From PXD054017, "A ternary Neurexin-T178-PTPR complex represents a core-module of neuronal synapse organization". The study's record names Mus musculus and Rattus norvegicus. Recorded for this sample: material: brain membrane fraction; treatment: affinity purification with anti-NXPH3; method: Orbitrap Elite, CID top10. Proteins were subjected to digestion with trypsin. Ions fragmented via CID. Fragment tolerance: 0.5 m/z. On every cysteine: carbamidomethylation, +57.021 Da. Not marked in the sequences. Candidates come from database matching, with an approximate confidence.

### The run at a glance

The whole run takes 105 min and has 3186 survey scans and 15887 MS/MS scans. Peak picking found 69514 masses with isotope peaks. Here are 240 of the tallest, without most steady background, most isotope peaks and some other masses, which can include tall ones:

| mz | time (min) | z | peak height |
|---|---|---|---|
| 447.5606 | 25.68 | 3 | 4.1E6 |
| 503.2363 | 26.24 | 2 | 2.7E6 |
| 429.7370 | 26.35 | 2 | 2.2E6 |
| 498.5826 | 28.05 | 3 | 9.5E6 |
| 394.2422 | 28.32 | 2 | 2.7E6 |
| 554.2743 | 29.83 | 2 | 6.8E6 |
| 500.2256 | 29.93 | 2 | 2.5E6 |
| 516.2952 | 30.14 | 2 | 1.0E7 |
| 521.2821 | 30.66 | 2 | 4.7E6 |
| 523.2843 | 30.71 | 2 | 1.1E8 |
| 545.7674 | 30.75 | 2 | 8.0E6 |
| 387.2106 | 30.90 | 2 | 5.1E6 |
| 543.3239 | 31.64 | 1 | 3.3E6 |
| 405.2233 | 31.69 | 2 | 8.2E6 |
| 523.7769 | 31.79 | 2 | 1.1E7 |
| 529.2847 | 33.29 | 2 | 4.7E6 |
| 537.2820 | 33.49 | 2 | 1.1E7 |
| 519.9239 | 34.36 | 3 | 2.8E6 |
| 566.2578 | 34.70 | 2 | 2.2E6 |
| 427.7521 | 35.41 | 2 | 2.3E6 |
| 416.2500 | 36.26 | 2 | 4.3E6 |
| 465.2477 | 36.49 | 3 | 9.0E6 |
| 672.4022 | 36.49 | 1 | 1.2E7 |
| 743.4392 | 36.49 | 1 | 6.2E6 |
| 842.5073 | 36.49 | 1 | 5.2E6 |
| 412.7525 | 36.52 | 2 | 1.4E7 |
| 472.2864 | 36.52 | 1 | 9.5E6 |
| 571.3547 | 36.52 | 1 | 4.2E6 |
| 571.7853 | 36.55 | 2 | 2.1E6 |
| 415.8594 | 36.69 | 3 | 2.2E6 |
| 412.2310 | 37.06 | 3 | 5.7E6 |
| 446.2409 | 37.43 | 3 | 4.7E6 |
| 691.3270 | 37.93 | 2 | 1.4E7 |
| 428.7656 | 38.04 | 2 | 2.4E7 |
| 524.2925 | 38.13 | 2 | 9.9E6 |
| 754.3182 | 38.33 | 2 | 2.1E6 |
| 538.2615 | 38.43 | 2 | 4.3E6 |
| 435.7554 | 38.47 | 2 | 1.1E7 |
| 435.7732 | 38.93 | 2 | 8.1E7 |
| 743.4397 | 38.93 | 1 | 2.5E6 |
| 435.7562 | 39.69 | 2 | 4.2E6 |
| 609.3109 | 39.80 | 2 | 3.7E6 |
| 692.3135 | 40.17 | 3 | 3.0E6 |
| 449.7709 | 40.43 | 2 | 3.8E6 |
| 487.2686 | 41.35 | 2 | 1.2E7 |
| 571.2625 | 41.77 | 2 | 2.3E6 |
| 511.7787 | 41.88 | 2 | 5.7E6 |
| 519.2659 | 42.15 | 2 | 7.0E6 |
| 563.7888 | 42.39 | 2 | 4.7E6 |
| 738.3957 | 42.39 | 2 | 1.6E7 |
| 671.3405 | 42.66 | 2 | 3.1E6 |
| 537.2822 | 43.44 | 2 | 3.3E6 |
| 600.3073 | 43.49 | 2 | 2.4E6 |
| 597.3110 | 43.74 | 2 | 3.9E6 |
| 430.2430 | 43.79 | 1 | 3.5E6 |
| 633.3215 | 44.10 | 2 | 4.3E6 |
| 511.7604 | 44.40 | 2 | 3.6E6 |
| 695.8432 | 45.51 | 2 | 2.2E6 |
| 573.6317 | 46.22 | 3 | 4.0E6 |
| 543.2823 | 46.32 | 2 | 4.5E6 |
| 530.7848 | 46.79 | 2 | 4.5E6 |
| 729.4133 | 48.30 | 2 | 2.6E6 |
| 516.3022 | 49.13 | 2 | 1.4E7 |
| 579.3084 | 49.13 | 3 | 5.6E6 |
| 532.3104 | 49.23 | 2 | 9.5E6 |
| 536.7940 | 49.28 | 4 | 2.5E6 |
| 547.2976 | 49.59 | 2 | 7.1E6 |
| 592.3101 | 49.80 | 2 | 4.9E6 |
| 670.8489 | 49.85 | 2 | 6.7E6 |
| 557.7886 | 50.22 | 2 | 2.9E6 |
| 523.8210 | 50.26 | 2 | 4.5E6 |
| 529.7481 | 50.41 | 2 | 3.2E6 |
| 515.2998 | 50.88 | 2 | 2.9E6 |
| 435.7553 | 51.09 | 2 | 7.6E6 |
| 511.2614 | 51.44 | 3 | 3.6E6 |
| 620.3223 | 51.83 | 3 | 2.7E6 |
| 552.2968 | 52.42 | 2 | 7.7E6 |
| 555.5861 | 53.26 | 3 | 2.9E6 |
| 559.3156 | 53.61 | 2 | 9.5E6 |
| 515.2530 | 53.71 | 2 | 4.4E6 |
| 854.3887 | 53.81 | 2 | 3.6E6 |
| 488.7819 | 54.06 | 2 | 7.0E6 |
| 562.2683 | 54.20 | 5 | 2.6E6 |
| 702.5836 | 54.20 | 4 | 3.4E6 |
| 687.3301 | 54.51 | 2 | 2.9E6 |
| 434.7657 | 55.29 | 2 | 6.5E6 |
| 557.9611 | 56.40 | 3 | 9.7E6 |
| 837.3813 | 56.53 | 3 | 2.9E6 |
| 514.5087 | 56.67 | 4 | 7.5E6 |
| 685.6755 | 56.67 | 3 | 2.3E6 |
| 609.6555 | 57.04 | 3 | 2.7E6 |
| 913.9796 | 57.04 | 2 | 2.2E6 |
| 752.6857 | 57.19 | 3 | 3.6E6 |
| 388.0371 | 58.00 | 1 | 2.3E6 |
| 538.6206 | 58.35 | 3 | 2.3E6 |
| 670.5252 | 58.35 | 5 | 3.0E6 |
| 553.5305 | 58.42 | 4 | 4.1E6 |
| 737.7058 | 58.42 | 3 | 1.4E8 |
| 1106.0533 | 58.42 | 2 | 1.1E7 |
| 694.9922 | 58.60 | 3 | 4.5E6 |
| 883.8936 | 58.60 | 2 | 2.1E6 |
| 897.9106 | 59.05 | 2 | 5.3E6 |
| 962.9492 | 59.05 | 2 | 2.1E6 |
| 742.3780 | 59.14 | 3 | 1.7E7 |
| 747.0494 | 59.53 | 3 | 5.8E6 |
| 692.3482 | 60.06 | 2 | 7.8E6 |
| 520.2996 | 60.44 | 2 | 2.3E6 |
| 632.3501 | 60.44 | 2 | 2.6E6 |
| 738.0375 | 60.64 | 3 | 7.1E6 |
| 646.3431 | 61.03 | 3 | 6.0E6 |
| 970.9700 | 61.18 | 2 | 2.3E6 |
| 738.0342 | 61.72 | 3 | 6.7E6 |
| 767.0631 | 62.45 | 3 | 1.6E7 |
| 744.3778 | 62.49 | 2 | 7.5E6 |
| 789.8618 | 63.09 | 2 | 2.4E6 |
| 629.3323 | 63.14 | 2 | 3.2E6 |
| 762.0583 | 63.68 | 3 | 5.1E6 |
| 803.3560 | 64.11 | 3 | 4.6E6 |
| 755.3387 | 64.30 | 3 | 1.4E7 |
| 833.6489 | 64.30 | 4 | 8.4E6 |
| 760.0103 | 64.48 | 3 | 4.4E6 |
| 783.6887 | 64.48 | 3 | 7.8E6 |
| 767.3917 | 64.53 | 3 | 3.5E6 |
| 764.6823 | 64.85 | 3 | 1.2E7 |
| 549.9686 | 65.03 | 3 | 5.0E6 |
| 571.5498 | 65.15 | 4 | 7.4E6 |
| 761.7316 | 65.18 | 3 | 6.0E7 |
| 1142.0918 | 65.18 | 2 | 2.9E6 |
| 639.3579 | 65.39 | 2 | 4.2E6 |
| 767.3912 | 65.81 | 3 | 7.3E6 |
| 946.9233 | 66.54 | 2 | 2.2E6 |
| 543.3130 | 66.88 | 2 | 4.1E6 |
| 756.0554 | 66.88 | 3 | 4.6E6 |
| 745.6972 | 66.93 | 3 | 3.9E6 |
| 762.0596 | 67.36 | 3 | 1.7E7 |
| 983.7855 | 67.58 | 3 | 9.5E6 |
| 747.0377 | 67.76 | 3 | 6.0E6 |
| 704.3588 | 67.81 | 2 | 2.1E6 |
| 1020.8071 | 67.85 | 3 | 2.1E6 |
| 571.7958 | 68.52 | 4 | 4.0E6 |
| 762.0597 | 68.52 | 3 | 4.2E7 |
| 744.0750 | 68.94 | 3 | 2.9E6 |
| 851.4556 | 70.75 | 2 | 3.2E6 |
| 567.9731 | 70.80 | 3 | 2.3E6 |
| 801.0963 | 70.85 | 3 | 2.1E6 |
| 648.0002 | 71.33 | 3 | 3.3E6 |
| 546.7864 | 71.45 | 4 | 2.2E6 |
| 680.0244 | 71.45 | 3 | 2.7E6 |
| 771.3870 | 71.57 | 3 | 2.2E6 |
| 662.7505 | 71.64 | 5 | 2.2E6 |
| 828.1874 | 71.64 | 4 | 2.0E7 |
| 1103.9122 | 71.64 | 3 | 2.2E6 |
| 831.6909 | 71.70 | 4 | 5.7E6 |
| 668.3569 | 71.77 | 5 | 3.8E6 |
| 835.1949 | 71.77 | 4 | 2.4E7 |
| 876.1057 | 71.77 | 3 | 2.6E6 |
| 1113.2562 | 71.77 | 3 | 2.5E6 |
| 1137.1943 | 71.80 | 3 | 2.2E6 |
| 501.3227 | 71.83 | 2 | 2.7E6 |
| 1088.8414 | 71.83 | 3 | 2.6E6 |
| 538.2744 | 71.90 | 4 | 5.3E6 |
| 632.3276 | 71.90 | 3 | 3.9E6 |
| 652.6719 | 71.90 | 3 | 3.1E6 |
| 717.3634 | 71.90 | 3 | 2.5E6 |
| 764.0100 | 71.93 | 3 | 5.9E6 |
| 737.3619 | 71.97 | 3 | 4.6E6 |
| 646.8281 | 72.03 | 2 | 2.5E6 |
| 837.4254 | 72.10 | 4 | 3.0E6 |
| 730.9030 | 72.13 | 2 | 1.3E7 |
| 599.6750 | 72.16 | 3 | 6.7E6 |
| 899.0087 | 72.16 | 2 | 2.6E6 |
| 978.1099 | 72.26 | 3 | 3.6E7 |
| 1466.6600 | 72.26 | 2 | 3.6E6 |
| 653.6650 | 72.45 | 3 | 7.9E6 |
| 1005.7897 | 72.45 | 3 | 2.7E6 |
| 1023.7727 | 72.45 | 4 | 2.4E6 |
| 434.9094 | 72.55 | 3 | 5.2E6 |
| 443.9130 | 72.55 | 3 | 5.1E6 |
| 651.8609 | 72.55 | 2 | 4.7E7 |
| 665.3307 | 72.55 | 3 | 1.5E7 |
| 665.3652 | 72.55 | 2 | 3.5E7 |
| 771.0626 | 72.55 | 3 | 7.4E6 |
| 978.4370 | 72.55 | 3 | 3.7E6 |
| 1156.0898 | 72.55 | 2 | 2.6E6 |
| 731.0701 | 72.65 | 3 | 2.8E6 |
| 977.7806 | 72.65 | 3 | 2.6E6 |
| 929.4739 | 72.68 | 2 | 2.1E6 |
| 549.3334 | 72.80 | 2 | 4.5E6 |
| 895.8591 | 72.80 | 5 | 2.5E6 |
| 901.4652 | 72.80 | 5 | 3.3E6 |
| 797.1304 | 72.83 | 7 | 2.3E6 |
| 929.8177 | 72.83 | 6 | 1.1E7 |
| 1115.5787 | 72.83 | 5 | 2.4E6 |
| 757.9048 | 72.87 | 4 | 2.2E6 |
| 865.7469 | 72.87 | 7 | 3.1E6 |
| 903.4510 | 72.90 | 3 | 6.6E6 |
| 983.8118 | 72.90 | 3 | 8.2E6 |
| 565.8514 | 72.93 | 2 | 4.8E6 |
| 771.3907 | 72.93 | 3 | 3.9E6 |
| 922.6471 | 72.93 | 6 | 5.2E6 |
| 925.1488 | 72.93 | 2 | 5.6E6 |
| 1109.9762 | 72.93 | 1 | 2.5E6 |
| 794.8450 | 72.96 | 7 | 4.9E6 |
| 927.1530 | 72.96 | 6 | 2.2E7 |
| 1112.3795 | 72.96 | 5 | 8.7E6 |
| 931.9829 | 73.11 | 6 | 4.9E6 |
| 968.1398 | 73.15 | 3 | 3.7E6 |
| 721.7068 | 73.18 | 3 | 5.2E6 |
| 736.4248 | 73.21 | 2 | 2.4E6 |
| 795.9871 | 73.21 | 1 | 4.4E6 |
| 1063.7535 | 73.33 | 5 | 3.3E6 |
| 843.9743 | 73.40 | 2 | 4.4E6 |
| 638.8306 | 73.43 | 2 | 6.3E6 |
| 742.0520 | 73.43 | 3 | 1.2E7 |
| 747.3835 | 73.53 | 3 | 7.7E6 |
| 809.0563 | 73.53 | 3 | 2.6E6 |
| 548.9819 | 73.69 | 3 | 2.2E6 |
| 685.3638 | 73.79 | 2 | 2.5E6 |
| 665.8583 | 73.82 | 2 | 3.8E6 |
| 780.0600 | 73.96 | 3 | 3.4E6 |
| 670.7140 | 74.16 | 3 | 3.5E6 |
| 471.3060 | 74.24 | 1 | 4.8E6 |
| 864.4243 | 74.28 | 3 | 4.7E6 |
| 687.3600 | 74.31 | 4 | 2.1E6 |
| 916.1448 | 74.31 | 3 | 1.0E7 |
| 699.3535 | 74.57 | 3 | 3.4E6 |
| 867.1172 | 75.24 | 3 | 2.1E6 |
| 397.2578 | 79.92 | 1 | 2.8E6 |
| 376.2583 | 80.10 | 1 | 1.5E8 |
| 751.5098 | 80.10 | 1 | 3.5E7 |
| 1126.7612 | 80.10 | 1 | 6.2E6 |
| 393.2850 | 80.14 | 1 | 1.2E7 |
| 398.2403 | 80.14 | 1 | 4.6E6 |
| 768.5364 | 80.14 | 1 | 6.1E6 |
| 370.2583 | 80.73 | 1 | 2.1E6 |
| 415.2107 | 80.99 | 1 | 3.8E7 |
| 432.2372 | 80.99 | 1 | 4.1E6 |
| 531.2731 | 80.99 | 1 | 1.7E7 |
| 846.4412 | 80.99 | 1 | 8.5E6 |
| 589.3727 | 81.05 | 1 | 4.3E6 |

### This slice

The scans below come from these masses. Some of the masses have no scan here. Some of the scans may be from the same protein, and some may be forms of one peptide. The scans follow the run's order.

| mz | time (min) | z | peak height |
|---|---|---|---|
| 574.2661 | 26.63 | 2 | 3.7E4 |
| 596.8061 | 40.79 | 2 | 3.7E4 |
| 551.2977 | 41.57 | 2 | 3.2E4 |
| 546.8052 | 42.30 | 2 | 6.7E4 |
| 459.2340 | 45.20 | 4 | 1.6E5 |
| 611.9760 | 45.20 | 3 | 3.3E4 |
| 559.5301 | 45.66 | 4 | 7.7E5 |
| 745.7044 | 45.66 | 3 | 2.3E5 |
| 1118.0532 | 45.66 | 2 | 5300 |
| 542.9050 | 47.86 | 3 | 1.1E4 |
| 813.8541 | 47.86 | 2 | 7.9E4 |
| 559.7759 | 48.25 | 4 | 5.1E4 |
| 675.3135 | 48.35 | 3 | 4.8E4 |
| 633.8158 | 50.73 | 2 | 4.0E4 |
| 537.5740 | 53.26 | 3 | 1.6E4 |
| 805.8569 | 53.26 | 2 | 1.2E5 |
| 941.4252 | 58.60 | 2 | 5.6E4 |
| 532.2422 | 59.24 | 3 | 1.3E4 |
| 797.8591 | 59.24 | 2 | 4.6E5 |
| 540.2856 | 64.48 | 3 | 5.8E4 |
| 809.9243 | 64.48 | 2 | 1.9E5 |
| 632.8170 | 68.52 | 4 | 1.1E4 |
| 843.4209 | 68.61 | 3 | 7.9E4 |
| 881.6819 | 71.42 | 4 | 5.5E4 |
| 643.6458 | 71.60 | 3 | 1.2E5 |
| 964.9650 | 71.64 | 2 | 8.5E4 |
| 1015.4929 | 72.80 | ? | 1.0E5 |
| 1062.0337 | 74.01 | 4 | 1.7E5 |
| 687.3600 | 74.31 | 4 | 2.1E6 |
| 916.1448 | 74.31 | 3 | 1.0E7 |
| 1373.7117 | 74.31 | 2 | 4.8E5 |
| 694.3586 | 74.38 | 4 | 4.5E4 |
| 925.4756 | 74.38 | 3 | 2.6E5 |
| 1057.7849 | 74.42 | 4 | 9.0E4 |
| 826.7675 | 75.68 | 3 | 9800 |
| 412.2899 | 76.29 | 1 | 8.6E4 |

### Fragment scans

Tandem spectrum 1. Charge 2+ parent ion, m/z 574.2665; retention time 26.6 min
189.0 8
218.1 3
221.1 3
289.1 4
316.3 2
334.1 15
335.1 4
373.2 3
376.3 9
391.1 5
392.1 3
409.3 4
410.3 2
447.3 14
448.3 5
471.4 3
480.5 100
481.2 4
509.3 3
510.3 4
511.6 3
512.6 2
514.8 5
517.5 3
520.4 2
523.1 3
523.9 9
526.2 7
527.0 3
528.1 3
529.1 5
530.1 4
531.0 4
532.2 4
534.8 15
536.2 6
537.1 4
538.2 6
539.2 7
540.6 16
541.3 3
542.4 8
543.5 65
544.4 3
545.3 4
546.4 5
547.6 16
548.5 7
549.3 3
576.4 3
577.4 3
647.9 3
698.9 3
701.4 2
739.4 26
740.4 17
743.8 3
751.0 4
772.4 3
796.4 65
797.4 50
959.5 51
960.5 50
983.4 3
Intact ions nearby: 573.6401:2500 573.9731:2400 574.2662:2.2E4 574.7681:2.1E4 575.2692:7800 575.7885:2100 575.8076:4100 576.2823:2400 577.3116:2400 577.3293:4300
Proposed peptide: TSYGYEASAAK
Confidence in the match: high, 99%
Runners-up: -
Identified fragments: 218.1 y2, 289.1 y3, 334.1 b3-18, 376.3 y4, 391.1 b4-18, 409.3 b4, 447.3 y5, 448.3 y5 isotope, 480.5 y9^2+, 523.9 y10^2+, 576.4 y6, 701.4 b6, 739.4 y7, 772.4 b7, 796.4 y8, 959.5 y9, 983.4 b10-18

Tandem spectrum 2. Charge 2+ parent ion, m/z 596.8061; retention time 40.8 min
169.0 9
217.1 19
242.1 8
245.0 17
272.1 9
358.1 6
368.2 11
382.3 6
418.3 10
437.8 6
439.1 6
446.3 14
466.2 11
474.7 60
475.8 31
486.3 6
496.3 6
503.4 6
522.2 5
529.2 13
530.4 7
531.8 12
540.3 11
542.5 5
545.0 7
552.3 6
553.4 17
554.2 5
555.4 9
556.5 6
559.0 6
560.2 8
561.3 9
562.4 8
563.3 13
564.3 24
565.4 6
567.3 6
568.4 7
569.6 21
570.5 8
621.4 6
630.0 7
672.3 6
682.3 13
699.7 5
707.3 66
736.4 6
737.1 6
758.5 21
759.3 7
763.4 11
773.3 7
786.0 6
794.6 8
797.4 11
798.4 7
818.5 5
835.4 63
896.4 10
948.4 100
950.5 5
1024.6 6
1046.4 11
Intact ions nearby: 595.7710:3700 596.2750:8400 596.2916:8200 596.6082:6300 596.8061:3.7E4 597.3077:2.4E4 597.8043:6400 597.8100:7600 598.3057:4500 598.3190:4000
Proposed peptide: LMLQECTAVK
Confidence in the match: high, 99%
Runners-up: -
Identified fragments: 217.1 a2, 245.0 b2, 358.1 b3, 418.3 y4 or y7^2+, 474.7 y8^2+, 486.3 b4, 540.3 y9^2+, 560.2 y5-18, 561.3 y5-17, 707.3 y6, 835.4 y7, 948.4 y8, 1046.4 b9

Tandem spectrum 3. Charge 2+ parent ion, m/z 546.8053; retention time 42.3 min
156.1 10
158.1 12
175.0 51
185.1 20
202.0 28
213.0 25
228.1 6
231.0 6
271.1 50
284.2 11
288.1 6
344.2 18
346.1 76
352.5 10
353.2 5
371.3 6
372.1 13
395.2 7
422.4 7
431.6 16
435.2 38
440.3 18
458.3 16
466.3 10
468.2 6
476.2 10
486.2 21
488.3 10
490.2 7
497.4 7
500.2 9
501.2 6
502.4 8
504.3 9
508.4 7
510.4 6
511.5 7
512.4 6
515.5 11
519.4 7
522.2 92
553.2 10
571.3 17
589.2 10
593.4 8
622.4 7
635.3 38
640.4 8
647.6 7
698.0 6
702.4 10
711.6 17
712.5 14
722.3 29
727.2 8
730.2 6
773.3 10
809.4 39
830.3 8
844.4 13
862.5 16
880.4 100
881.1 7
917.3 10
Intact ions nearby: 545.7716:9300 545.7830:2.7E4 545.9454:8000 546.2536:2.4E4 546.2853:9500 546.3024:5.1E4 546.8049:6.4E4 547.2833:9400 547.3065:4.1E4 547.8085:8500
Proposed peptide: VLASSLSPYR
Confidence in the match: high, 99%
Runners-up: -
Identified fragments: 158.1 y1-17, 175.0 y1, 185.1 a2, 213.0 b2, 284.2 b3, 353.2 b4-18, 371.3 b4, 435.2 y3, 440.3 b5-18, 458.3 b5, 497.4 y9^2+, 504.3 y4-18, 522.2 y4, 571.3 b6, 635.3 y5, 640.4 b7-18, 722.3 y6, 809.4 y7, 880.4 y8

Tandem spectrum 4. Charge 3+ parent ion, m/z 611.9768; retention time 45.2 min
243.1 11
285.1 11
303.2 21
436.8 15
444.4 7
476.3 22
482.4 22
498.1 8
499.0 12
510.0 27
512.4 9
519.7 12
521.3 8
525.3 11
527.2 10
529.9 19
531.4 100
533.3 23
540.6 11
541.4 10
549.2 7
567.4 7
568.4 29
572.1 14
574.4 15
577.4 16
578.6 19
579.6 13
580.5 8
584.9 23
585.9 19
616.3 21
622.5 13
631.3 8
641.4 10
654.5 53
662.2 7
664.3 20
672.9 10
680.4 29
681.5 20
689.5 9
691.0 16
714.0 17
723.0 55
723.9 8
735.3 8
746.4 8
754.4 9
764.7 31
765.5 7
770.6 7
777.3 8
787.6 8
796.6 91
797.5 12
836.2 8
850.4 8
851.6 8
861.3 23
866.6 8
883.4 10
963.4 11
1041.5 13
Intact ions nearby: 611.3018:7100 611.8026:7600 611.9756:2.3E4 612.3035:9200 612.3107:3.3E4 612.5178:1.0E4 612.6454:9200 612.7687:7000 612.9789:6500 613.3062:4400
Proposed peptide: LEFHNIETGIM[Oxidation]TEKR
Confidence in the match: high, 99%
Runners-up: -
Identified fragments: 243.1 b2, 303.2 y2, 436.8 y11^3+, 476.3 y8^2+, 482.4 y12^3+, 512.4 b9-18^2+, 521.3 b9^2+, 527.2 b4, 531.4 y13^3+, 533.3 y4, 641.4 b5, 654.5 y11^2+, 662.2 y5-18, 680.4 y5, 723.0 y12^2+, 754.4 b6, 796.6 y13^2+, 850.4 y7, 861.3 y14^2+, 883.4 b7, 1041.5 b9

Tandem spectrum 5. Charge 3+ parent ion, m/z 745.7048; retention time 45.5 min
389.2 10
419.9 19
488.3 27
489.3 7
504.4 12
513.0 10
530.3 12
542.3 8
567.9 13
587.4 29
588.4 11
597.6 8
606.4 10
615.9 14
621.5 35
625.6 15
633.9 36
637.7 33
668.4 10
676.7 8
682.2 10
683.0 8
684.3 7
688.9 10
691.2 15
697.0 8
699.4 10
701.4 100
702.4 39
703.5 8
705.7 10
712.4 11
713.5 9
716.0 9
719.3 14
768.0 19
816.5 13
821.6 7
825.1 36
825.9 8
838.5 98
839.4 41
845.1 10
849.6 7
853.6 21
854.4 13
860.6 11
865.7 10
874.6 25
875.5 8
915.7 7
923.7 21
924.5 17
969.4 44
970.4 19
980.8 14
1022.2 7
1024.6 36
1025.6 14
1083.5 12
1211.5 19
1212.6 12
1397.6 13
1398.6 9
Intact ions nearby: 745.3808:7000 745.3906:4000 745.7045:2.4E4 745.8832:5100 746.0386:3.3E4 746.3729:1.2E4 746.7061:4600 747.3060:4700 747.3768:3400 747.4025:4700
Proposed peptide: GNSDRPLNDNQWHNVVITR
Confidence in the match: high, 99%
Runners-up: -
Identified fragments: 389.2 y3, 419.9 y7^2+, 488.3 y4, 489.3 y4 isotope, 530.3 b5, 542.3 b10^2+, 567.9 y9-18^2+, 587.4 y5, 588.4 y5 isotope, 606.4 b11^2+, 621.5 y15^3+, 633.9 y10^2+, 684.3 y6-17, 688.9 y17^3+, 699.4 b12^2+, 701.4 y6, 702.4 y6 isotope, 768.0 b13^2+, 821.6 y7-17, 825.1 b14^2+, 838.5 y7, 839.4 y7 isotope, 853.6 y14^2+, 874.6 b15^2+, 969.4 b9, 970.4 b9 isotope, 980.8 b17^2+, 1024.6 y8, 1025.6 y8 isotope, 1083.5 b10, 1211.5 b11, 1212.6 b11 isotope, 1397.6 b12, 1398.6 b12 isotope

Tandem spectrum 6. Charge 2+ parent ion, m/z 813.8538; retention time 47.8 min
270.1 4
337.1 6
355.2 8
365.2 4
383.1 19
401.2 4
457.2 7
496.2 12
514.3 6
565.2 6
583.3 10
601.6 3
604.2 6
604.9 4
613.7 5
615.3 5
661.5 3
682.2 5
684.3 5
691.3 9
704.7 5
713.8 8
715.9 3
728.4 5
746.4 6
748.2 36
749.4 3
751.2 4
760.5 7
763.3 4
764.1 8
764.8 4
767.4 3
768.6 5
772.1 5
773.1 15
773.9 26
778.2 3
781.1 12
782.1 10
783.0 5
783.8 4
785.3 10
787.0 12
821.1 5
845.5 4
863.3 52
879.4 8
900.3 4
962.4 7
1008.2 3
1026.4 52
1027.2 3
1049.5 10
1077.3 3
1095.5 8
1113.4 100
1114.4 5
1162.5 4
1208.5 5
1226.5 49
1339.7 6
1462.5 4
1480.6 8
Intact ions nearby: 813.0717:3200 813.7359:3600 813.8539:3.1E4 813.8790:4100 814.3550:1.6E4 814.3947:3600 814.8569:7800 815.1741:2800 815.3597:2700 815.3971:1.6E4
Proposed peptide: EASILSYDGSM[Oxidation]YM[Oxidation]K
Confidence in the match: high, 99%
Runners-up: -
Identified fragments: 270.1 b3-18, 383.1 b4-18, 401.2 b4, 457.2 y3, 496.2 b5-18, 514.3 b5, 583.3 b6-18, 604.2 y4, 691.3 y5, 713.8 y12^2+, 746.4 b7-18, 748.2 y6, 863.3 y7, 879.4 b8, 1026.4 y8, 1027.2 y8 isotope, 1095.5 y9-18, 1113.4 y9, 1114.4 y9 isotope, 1208.5 y10-18, 1226.5 y10, 1339.7 y11, 1462.5 b13-18, 1480.6 b13

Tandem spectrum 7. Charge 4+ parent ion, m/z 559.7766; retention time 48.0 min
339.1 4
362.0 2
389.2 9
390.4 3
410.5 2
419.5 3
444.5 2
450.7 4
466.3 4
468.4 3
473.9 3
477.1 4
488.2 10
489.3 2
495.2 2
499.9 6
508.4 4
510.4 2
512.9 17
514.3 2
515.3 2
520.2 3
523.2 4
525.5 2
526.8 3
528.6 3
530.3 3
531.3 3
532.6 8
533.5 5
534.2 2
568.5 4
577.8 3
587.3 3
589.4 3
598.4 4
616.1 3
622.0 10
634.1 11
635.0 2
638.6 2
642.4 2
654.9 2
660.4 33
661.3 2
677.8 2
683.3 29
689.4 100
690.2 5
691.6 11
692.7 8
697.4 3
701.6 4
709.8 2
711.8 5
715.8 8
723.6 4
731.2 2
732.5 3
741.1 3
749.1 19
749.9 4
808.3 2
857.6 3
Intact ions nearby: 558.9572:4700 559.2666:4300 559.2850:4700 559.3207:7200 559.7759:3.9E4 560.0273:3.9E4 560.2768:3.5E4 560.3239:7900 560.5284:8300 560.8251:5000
Proposed peptide: GNSDRPLNDN[Deamidated]QWHNVVITR
Confidence in the match: very low, 25%
Runners-up: GNSDRPLN[Deamidated]DNQWHNVVITR [very low, 25%]; GN[Deamidated]SDRPLNDNQWHNVVITR [very low, 25%]; GNSDRPLNDNQ[Deamidated]WHNVVITR [very low, 15%]
Same sequence; the site is what is uncertain.
Identified fragments (best match): 389.2 y3, 390.4 y3 isotope, 488.2 y4, 489.3 y4 isotope, 512.9 y8^2+ or b13^3+, 530.3 b5, 587.3 y5, 622.0 y15^3+, 634.1 y10^2+, 660.4 y16^3+, 689.4 y17^3+, 691.6 y11^2+ or b12-17^2+, 749.1 y12^2+

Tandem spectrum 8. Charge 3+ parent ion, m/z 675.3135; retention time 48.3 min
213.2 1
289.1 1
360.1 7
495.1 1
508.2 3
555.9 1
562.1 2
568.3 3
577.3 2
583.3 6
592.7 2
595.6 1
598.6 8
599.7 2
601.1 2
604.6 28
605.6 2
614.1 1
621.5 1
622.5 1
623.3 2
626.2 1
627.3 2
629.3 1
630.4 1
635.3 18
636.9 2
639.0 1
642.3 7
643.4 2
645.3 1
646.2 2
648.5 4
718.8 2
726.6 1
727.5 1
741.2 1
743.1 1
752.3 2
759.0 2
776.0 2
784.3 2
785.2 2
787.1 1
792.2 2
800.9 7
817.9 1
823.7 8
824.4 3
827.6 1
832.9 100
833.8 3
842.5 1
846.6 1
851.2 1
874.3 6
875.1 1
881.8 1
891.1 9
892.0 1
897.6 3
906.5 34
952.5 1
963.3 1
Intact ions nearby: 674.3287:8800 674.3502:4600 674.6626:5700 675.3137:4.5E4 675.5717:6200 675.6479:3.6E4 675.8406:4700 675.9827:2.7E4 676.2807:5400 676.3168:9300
Proposed peptide: VIM[Oxidation]PMVM[Oxidation]HTEAEDVSFR
Confidence in the match: fairly high, 85%
Runners-up: VIM[Oxidation]PM[Oxidation]VMHTEAEDVSFR [very low, 15%]
Same sequence; the site is what is uncertain.
Identified fragments (best match): 360.1 b3, 508.2 y4, 604.6 y15^3+, 642.3 y16^3+, 784.3 y13^2+, 823.7 y14-18^2+ or y7, 832.9 y14^2+, 897.6 y15-18^2+, 906.5 y15^2+

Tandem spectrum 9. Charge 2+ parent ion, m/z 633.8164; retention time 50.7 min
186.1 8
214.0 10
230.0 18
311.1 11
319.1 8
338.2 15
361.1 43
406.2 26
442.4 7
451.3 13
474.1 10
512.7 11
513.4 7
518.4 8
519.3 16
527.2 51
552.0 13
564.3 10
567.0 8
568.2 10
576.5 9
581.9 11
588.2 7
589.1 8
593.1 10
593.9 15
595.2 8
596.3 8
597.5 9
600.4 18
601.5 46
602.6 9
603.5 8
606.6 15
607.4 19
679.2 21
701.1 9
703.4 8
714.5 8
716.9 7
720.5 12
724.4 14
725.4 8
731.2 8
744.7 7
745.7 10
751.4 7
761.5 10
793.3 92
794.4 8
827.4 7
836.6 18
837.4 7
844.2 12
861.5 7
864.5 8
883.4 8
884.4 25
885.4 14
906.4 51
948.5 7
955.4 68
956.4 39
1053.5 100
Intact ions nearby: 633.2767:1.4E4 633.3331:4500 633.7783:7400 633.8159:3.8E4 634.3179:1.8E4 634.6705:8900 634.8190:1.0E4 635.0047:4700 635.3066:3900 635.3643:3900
Proposed peptide: NVFINCLSSGR
Confidence in the match: high, 99%
Runners-up: -
Identified fragments: 186.1 a2, 319.1 y3, 361.1 b3, 406.2 y4, 519.3 y5, 527.2 y9^2+, 588.2 b5, 679.2 y6, 731.2 b6-17, 793.3 y7, 794.4 y7 isotope, 861.5 b7, 906.4 y8, 948.5 b8, 1053.5 y9

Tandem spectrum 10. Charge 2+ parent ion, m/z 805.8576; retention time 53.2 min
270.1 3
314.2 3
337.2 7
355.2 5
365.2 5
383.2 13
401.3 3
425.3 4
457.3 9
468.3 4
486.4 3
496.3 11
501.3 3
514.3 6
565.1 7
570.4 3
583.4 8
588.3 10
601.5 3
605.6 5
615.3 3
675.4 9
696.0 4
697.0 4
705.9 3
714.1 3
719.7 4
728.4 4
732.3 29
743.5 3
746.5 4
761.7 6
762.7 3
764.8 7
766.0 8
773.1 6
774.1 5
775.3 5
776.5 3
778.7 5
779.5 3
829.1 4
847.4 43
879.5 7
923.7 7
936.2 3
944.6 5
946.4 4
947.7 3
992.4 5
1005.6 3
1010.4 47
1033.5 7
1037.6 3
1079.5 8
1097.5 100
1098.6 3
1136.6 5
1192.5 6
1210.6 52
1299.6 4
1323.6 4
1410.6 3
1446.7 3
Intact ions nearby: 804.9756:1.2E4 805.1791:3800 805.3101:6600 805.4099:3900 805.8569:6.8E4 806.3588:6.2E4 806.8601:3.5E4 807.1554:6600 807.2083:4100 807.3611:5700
Against scan 6, this peptide measures about 15.99 Da lighter. Recurring here: that scan's b4, b5, b8 and y3. Shifted by that mass: scan 6's y4 to 588.3, y5 to 675.4, y6 to 732.3, y7 to 847.4, y8 to 1010.4.
Proposed peptide: EASILSYDGSMYM[Oxidation]K
Confidence in the match: fairly high, 95%
Runners-up: -
Identified fragments: 270.1 b3-18, 383.2 b4-18, 401.3 b4, 457.3 y3, 486.4 a5, 496.3 b5-18, 514.3 b5, 583.4 b6-18, 588.3 y4, 601.5 b6, 675.4 y5, 705.9 y12^2+, 732.3 y6, 746.5 b7-18, 847.4 y7, 879.5 b8, 992.4 y8-18, 1005.6 b10-18, 1010.4 y8, 1079.5 y9-18, 1097.5 y9, 1098.6 y9 isotope, 1136.6 b11-18, 1192.5 y10-18, 1210.6 y10, 1299.6 b12-18, 1323.6 y11, 1410.6 y12, 1446.7 b13-18

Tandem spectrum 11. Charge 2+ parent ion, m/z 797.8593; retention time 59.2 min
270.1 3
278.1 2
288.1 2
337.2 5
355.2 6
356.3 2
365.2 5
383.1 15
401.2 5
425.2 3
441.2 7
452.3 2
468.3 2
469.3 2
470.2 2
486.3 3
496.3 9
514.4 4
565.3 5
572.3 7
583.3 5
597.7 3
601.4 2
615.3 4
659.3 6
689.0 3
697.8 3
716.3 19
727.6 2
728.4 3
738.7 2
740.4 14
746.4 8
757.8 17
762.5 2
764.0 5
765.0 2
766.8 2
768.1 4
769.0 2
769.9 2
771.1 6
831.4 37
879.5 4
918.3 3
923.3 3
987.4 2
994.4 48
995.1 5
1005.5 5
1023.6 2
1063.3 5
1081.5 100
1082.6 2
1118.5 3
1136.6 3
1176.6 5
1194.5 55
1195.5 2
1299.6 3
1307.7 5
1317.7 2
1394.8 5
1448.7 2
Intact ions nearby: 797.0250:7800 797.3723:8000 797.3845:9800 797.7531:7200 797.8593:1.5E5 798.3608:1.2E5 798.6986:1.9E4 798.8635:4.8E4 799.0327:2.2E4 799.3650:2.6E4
Compared with scan 10, this peptide measures about 16.00 Da lighter. Shared peaks include that scan's b4, b5, b6 and b8. Moved by the same mass: that scan's y3 to 441.2, y4 to 572.3, y5 to 659.3, y6 to 716.3, y7 to 831.4.
Proposed peptide: EASILSYDGSMYMK
Confidence in the match: high, 98%
Runners-up: -
Identified fragments: 270.1 b3-18, 278.1 y2, 288.1 b3, 383.1 b4-18, 401.2 b4, 441.2 y3, 486.3 a5, 496.3 b5-18, 514.4 b5, 572.3 y4, 583.3 b6-18, 601.4 b6, 659.3 y5, 697.8 y12^2+, 716.3 y6, 746.4 b7-18, 831.4 y7, 879.5 b8, 994.4 y8, 1005.5 b10-18, 1023.6 b10, 1081.5 y9, 1082.6 y9 isotope, 1136.6 b11-18, 1176.6 y10-18, 1194.5 y10, 1195.5 y10 isotope, 1299.6 b12-18, 1307.7 y11, 1317.7 b12, 1394.8 y12

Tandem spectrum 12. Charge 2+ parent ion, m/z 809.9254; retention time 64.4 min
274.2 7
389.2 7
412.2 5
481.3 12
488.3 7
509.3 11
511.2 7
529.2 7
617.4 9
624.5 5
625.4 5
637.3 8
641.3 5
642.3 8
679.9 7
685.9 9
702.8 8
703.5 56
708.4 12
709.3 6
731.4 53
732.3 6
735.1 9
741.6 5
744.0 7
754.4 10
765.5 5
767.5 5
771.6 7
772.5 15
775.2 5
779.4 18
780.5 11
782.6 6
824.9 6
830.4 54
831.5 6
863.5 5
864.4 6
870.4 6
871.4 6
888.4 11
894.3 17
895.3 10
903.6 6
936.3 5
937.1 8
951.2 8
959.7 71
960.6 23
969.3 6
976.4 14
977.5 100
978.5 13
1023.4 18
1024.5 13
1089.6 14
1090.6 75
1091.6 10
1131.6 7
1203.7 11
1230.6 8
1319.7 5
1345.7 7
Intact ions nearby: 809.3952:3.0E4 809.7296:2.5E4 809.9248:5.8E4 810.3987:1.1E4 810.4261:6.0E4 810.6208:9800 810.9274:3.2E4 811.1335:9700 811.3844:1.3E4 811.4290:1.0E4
Proposed peptide: VNDSILFVNEVDVR
Confidence in the match: high, 99%
Runners-up: -
Identified fragments: 274.2 y2, 389.2 y3, 488.3 y4, 511.2 b5-18, 529.2 b5, 617.4 y5, 624.5 b6-18, 642.3 b6, 703.5 y12^2+, 731.4 y6, 732.3 y6 isotope, 772.5 b7-17, 830.4 y7, 831.5 y7 isotope, 871.4 b8-17, 888.4 b8, 977.5 y8, 978.5 y8 isotope, 1090.6 y9, 1091.6 y9 isotope, 1131.6 b10, 1203.7 y10, 1230.6 b11, 1345.7 b12

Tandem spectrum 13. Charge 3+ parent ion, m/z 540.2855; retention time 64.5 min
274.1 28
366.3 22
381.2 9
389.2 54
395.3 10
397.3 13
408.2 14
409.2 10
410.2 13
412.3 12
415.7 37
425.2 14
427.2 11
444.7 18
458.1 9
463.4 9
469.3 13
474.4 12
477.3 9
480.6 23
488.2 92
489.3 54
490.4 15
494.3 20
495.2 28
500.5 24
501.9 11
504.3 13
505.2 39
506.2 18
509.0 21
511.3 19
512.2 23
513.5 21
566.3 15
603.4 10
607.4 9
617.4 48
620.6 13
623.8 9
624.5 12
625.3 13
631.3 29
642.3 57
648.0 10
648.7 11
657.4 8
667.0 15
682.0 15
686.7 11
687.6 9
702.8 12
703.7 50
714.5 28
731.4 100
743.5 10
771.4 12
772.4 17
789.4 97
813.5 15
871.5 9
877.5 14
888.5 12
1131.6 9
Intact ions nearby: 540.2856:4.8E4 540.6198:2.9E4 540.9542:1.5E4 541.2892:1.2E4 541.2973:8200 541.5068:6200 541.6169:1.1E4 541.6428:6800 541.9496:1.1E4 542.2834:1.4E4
Same neutral mass as scan 12, at another charge and at about the same time. The peaks in common include scan 12's b8, b10, y2, y3, y4, y5, y6 and y12^2+.
Proposed peptide: VNDSILFVNEVDVR
Confidence in the match: high, 99%
Runners-up: -
Identified fragments: 274.1 y2, 366.3 y6^2+, 389.2 y3, 395.3 b7^2+, 415.7 y7^2+, 444.7 b8^2+, 488.2 y4, 501.9 b9^2+, 511.3 b5-18, 512.2 b5-17, 566.3 b10^2+, 617.4 y5, 625.3 b6-17, 642.3 b6, 703.7 y12^2+, 731.4 y6, 789.4 b7, 888.5 b8, 1131.6 b10

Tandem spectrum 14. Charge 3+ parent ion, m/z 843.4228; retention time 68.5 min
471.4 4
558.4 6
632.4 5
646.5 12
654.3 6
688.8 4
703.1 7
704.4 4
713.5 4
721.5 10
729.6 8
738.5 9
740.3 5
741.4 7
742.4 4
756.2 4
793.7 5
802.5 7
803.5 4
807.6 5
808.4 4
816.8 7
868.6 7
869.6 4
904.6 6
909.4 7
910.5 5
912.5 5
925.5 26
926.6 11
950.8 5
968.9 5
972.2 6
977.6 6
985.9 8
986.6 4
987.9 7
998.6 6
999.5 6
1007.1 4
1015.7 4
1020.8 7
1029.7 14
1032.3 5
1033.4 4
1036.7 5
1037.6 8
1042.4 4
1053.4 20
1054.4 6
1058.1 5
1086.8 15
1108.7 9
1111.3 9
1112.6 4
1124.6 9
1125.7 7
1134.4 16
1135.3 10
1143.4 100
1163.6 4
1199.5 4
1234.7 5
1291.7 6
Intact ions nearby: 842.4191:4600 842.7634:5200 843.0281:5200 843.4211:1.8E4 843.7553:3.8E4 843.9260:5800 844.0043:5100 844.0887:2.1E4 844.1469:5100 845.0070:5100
Proposed peptide: NLDLKGDLYMAGLAQGM[Oxidation]YSNLPK
Confidence in the match: high, 99%
Runners-up: -
Identified fragments: 471.4 y4, 558.4 y5, 646.5 b12^2+, 703.1 b13^2+, 704.4 y6-17, 721.5 y6, 738.5 b14^2+ or b7-18, 802.5 b15^2+, 868.6 y7, 904.6 b17^2+, 925.5 y8, 926.6 y8 isotope, 1029.7 b19^2+, 1053.4 y9, 1054.4 y9 isotope, 1086.8 b20^2+, 1124.6 y10, 1125.7 y10 isotope, 1134.4 b21-18^2+, 1143.4 b21^2+, 1163.6 b10, 1234.7 b11, 1291.7 b12

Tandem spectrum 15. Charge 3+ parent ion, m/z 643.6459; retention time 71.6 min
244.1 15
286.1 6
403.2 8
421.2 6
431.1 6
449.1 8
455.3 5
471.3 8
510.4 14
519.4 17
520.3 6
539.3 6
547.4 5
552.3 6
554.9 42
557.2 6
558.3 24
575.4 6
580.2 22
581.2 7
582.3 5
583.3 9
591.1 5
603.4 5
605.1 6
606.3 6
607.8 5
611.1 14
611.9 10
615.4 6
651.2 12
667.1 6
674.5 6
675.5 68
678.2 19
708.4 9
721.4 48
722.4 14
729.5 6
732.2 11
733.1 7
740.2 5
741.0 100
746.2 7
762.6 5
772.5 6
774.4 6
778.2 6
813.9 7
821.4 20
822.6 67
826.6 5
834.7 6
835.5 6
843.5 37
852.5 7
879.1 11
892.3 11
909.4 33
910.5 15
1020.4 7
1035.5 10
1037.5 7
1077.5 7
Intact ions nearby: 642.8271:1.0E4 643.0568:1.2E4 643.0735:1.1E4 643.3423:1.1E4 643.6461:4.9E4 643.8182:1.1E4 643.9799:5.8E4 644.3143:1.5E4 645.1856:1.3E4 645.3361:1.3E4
Compared with scan 14, this peptide measures about 599.33 Da lighter. The peaks in common include scan 14's y4, y5 and y6. Shifted by that mass, divided by the ion's charge: scan 14's b21^2+ to 843.5 (b16^2+ here).
Proposed peptide: GDLYMAGLAQGMYSNLPK
Confidence in the match: high, 99%
Runners-up: -
Identified fragments: 244.1 y2, 286.1 b3, 421.2 a4, 431.1 b4-18, 449.1 b4, 471.3 y4, 519.4 y9^2+, 539.3 b11^2+, 554.9 y10^2+, 558.3 y5, 580.2 b5, 581.2 b5 isotope, 611.1 y11^2+, 651.2 b6, 675.5 y13^2+, 708.4 b7, 721.4 y6, 722.4 y6 isotope, 741.0 y14^2+, 821.4 b8, 822.6 y15^2+, 843.5 b16^2+, 852.5 y7, 879.1 y16^2+, 909.4 y8, 910.5 y8 isotope, 1020.4 b10, 1037.5 y9, 1077.5 b11

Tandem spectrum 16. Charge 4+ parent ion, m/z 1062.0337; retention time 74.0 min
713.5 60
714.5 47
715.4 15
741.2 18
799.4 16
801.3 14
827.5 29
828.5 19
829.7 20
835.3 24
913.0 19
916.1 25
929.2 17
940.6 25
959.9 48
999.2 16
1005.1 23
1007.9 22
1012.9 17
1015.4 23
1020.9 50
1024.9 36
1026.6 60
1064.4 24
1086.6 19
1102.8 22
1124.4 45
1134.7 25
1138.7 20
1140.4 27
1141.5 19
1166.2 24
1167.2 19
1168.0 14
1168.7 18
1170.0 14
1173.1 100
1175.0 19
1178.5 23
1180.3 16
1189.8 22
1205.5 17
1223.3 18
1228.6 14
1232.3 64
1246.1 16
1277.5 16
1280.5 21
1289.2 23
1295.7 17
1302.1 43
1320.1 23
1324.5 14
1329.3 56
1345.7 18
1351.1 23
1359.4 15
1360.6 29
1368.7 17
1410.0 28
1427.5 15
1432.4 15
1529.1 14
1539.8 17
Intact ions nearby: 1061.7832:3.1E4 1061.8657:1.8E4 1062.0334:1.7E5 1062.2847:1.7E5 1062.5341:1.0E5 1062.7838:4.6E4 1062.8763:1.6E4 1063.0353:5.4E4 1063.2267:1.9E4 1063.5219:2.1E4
Proposed peptide: DLIADSNPM[Oxidation]VVANAVAALSEISESHPNSNLLDLNPQNINK with an M+1 precursor
Confidence in the match: medium, 70%
Runners-up: -
Identified fragments: 713.5 y6, 827.5 y7, 828.5 y7 isotope, 940.6 y8, 959.9 y17^2+, 1124.4 y20^2+, 1168.7 y10, 1232.3 y22^2+, 1302.1 y37^3+, 1324.5 y24^2+ or b26^2+

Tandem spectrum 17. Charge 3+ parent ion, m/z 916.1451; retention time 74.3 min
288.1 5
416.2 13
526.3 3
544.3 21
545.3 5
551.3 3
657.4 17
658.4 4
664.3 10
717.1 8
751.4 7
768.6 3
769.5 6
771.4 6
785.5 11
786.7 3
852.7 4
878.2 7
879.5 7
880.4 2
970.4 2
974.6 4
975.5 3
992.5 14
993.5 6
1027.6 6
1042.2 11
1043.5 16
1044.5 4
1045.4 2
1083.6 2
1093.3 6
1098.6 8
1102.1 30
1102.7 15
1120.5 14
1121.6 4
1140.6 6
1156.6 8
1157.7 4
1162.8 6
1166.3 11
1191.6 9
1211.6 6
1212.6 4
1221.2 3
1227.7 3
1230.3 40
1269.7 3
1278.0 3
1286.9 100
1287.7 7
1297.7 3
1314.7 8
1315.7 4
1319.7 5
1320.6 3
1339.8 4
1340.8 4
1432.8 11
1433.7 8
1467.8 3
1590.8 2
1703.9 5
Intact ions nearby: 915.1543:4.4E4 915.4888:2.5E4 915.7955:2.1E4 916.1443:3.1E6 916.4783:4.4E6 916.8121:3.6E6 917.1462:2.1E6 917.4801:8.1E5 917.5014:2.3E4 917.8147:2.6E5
Proposed peptide: YCVQLSQIQAQISALEEQLQQIR
Confidence in the match: high, 99%
Runners-up: -
Identified fragments: 288.1 y2, 416.2 y3, 526.3 y4-18, 544.3 y4, 545.3 y4 isotope, 551.3 b4, 657.4 y5, 658.4 y5 isotope, 664.3 b5, 717.1 b12^2+, 751.4 b6, 769.5 y13-18^2+, 785.5 y6, 852.7 b15^2+, 878.2 y15^2+, 879.5 b7, 880.4 b7 isotope, 992.5 b8, 993.5 b8 isotope, 1042.2 y18^2+, 1043.5 y8, 1044.5 y8 isotope, 1098.6 y19^2+, 1102.1 b19^2+, 1120.5 b9, 1121.6 b9 isotope, 1156.6 y9, 1157.7 y9 isotope, 1162.8 y20^2+, 1166.3 b20^2+, 1191.6 b10, 1221.2 b21-18^2+, 1227.7 y10, 1230.3 b21^2+, 1286.9 b22^2+, 1297.7 y11-17, 1314.7 y11, 1315.7 y11 isotope, 1319.7 b11, 1320.6 b11 isotope, 1432.8 b12, 1433.7 b12 isotope, 1590.8 b14, 1703.9 b15

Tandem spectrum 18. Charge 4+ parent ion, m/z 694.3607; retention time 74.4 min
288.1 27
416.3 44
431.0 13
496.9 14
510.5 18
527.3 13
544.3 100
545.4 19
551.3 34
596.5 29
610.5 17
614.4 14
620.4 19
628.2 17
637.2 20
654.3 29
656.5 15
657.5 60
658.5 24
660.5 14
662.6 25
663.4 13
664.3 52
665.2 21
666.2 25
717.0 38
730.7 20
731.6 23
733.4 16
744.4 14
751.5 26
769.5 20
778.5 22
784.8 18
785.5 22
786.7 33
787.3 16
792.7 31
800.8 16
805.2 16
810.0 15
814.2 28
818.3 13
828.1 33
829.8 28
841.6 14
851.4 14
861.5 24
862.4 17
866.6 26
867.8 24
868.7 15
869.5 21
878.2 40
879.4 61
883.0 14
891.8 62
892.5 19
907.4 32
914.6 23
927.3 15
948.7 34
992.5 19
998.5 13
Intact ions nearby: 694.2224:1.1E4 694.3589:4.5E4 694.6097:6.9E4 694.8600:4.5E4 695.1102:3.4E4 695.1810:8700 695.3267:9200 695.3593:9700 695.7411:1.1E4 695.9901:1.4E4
Relative to scan 17, this peptide measures about 28.00 Da heavier. Shared peaks include that scan's b7, b8, b12^2+, y2, y3, y4, y5 and y6. Shifted by that mass, divided by the ion's charge: that scan's b15^2+ to 866.6, y15^2+ to 891.8.
Proposed peptide: YCVQLSQIQAQIS[Formyl]ALEEQLQQIR
Confidence in the match: fairly high, 85%
Runners-up: -
Identified fragments: 288.1 y2, 416.3 y3, 527.3 y4-17, 544.3 y4, 545.4 y4 isotope, 551.3 b4, 614.4 y10^2+, 657.5 y5, 658.5 y5 isotope, 660.5 b11^2+, 664.3 b5, 665.2 b5 isotope, 717.0 b12^2+, 733.4 b6-18, 785.5 y6, 792.7 y13^2+, 810.0 b14^2+, 828.1 y14^2+, 851.4 a7, 861.5 b7-18, 866.6 b15^2+, 879.4 b7, 891.8 y15^2+, 914.6 y7, 948.7 y16^2+, 992.5 b8

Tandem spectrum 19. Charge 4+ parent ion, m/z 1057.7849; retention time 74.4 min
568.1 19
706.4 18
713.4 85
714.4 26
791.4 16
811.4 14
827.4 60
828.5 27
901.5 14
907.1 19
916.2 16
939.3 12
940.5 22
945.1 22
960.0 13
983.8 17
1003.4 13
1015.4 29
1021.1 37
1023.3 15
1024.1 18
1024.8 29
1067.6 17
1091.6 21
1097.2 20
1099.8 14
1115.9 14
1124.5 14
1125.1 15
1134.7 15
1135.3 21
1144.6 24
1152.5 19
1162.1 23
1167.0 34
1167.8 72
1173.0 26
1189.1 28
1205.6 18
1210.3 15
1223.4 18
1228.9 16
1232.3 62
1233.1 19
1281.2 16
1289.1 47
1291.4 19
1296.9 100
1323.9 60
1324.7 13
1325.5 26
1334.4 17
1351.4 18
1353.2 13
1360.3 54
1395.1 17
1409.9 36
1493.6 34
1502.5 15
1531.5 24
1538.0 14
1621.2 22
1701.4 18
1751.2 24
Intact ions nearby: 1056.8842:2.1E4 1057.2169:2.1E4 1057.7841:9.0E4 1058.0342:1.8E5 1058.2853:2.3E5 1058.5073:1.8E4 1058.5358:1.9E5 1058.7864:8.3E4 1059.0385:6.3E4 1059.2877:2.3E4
Proposed peptide: DLIADSNPMVVANAVAALSEISESHPNSNLLDLNPQNINK
Confidence in the match: fairly high, 90%
Runners-up: -
Identified fragments: 713.4 y6, 714.4 y6 isotope, 827.4 y7, 828.5 y7 isotope, 939.3 b9-18, 940.5 y8, 1024.1 y18^2+, 1067.6 y19^2+, 1091.6 b22^2+, 1124.5 y20^2+, 1205.6 y34^3+, 1232.3 y22^2+, 1289.1 y23^2+, 1323.9 y24^2+, 1701.4 b33^2+

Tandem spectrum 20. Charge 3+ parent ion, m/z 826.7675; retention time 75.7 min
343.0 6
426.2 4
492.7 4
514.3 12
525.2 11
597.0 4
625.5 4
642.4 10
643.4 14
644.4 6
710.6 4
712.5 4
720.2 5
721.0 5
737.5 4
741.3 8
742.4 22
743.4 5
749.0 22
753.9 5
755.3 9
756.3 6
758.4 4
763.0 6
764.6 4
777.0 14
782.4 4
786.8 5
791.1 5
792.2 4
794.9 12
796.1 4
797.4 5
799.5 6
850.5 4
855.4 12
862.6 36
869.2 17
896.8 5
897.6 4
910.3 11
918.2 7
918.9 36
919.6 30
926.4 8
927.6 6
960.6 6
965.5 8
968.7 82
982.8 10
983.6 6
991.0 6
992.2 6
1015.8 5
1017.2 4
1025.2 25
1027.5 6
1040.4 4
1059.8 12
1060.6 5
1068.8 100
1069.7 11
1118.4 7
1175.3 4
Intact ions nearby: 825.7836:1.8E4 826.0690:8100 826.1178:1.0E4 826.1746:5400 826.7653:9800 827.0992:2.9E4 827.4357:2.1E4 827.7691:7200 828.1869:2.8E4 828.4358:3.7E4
Proposed peptide: DGAVSLVINLGSGAFEAIVEPVNGK and a sodium ion in place of a proton (+21.982 Da), position not fixed by the fragments
Confidence in the match: fairly high, 90%
Runners-up: -
Identified fragments: 343.0 b4, 514.3 y5, 525.2 b6-18, 642.4 b7, 643.4 y6, 644.4 y6 isotope, 737.5 b8-18, 742.4 y7, 743.4 y7 isotope, 749.0 y15^2+, 755.3 b8, 777.0 b16^2+, 855.4 y8, 862.6 y17^2+, 869.2 b18^2+, 918.9 y18^2+ or b19^2+, 926.4 y9, 927.6 y9 isotope, 965.5 b10-17, 968.7 y19^2+, 982.8 b20^2+ or b10, 1025.2 y20^2+, 1068.8 y21^2+

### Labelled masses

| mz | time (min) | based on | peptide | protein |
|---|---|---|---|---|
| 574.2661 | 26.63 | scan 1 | TSYGYEASAAK | Ccser1 |
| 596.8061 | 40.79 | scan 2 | LMLQECTAVK | Ccser1 |
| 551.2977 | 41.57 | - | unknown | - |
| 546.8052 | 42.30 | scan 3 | VLASSLSPYR | Ccser1 |
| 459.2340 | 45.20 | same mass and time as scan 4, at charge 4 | LEFHNIETGIM[Oxidation]TEKR | Nrxn3 |
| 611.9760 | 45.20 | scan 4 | LEFHNIETGIM[Oxidation]TEKR | Nrxn3 |
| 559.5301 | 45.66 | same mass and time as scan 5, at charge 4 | GNSDRPLNDNQWHNVVITR | Nrxn3 |
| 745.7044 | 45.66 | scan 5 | GNSDRPLNDNQWHNVVITR | Nrxn3 |
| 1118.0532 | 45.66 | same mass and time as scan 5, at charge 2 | GNSDRPLNDNQWHNVVITR | Nrxn3 |
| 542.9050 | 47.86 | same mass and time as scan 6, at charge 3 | EASILSYDGSM[Oxidation]YM[Oxidation]K | Nrxn3 |
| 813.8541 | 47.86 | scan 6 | EASILSYDGSM[Oxidation]YM[Oxidation]K | Nrxn3 |
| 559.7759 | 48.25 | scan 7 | GNSDRPLNDN[Deamidated]QWHNVVITR (site uncertain) | Nrxn3 |
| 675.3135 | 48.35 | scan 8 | VIM[Oxidation]PMVM[Oxidation]HTEAEDVSFR (site uncertain) | Nrxn3 |
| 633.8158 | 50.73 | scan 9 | NVFINCLSSGR | Ccser1 |
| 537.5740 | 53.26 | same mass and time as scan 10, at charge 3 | EASILSYDGSMYM[Oxidation]K | Nrxn3 |
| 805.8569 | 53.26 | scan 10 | EASILSYDGSMYM[Oxidation]K | Nrxn3 |
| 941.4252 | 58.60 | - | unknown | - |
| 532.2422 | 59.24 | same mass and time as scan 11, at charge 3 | EASILSYDGSMYMK | Nrxn3 |
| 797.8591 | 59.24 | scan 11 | EASILSYDGSMYMK | Nrxn3 |
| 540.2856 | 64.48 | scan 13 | VNDSILFVNEVDVR | Dlg4 |
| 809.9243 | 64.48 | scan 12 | VNDSILFVNEVDVR | Dlg4 |
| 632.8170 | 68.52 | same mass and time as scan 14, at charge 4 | NLDLKGDLYMAGLAQGM[Oxidation]YSNLPK | Nrxn3 |
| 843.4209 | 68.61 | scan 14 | NLDLKGDLYMAGLAQGM[Oxidation]YSNLPK | Nrxn3 |
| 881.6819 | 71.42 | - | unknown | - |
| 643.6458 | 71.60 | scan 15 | GDLYMAGLAQGMYSNLPK | Nrxn3 |
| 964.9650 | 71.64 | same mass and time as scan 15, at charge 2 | GDLYMAGLAQGMYSNLPK | Nrxn3 |
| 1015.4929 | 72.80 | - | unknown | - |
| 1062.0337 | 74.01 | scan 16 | DLIADSNPM[Oxidation]VVANAVAALSEISESHPNSNLLDLNPQNINK with an M+1 precursor (uncertain) | Ap2b1, if the peptide is right |
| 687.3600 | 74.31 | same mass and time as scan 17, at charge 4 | YCVQLSQIQAQISALEEQLQQIR | KRT10 of Homo sapiens (or a close relative), a contaminant |
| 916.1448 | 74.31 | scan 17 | YCVQLSQIQAQISALEEQLQQIR | KRT10 of Homo sapiens (or a close relative), a contaminant |
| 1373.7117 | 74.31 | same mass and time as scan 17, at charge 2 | YCVQLSQIQAQISALEEQLQQIR | KRT10 of Homo sapiens (or a close relative), a contaminant |
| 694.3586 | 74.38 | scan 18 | YCVQLSQIQAQIS[Formyl]ALEEQLQQIR | KRT10 of Homo sapiens (or a close relative), a contaminant |
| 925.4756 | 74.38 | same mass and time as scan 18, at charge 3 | YCVQLSQIQAQIS[Formyl]ALEEQLQQIR | KRT10 of Homo sapiens (or a close relative), a contaminant |
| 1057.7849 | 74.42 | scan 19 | DLIADSNPMVVANAVAALSEISESHPNSNLLDLNPQNINK | Ap2b1 |
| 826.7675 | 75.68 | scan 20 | DGAVSLVINLGSGAFEAIVEPVNGK + a sodium ion in place of a proton (+21.982 Da) (site open) | Nrxn3 |
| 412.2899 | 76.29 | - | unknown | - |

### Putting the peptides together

- Scans 1, 2, 3 and 9: 4 peptides of Serine-rich coiled-coil domain-containing protein 1 (Ccser1, Q8C0C4). These scans cover residues 146-156, 429-449 and 620-629 of its 895 residues.
- Scans 4, 5, 6, 7, 8, 10, 11, 14, 15 and 20: 7 peptides of Neurexin-3 (Nrxn3, Q6P9K9). These scans cover residues 312-336, 682-712, 808-822, 943-961 and 985-1007 of its 1571 residues.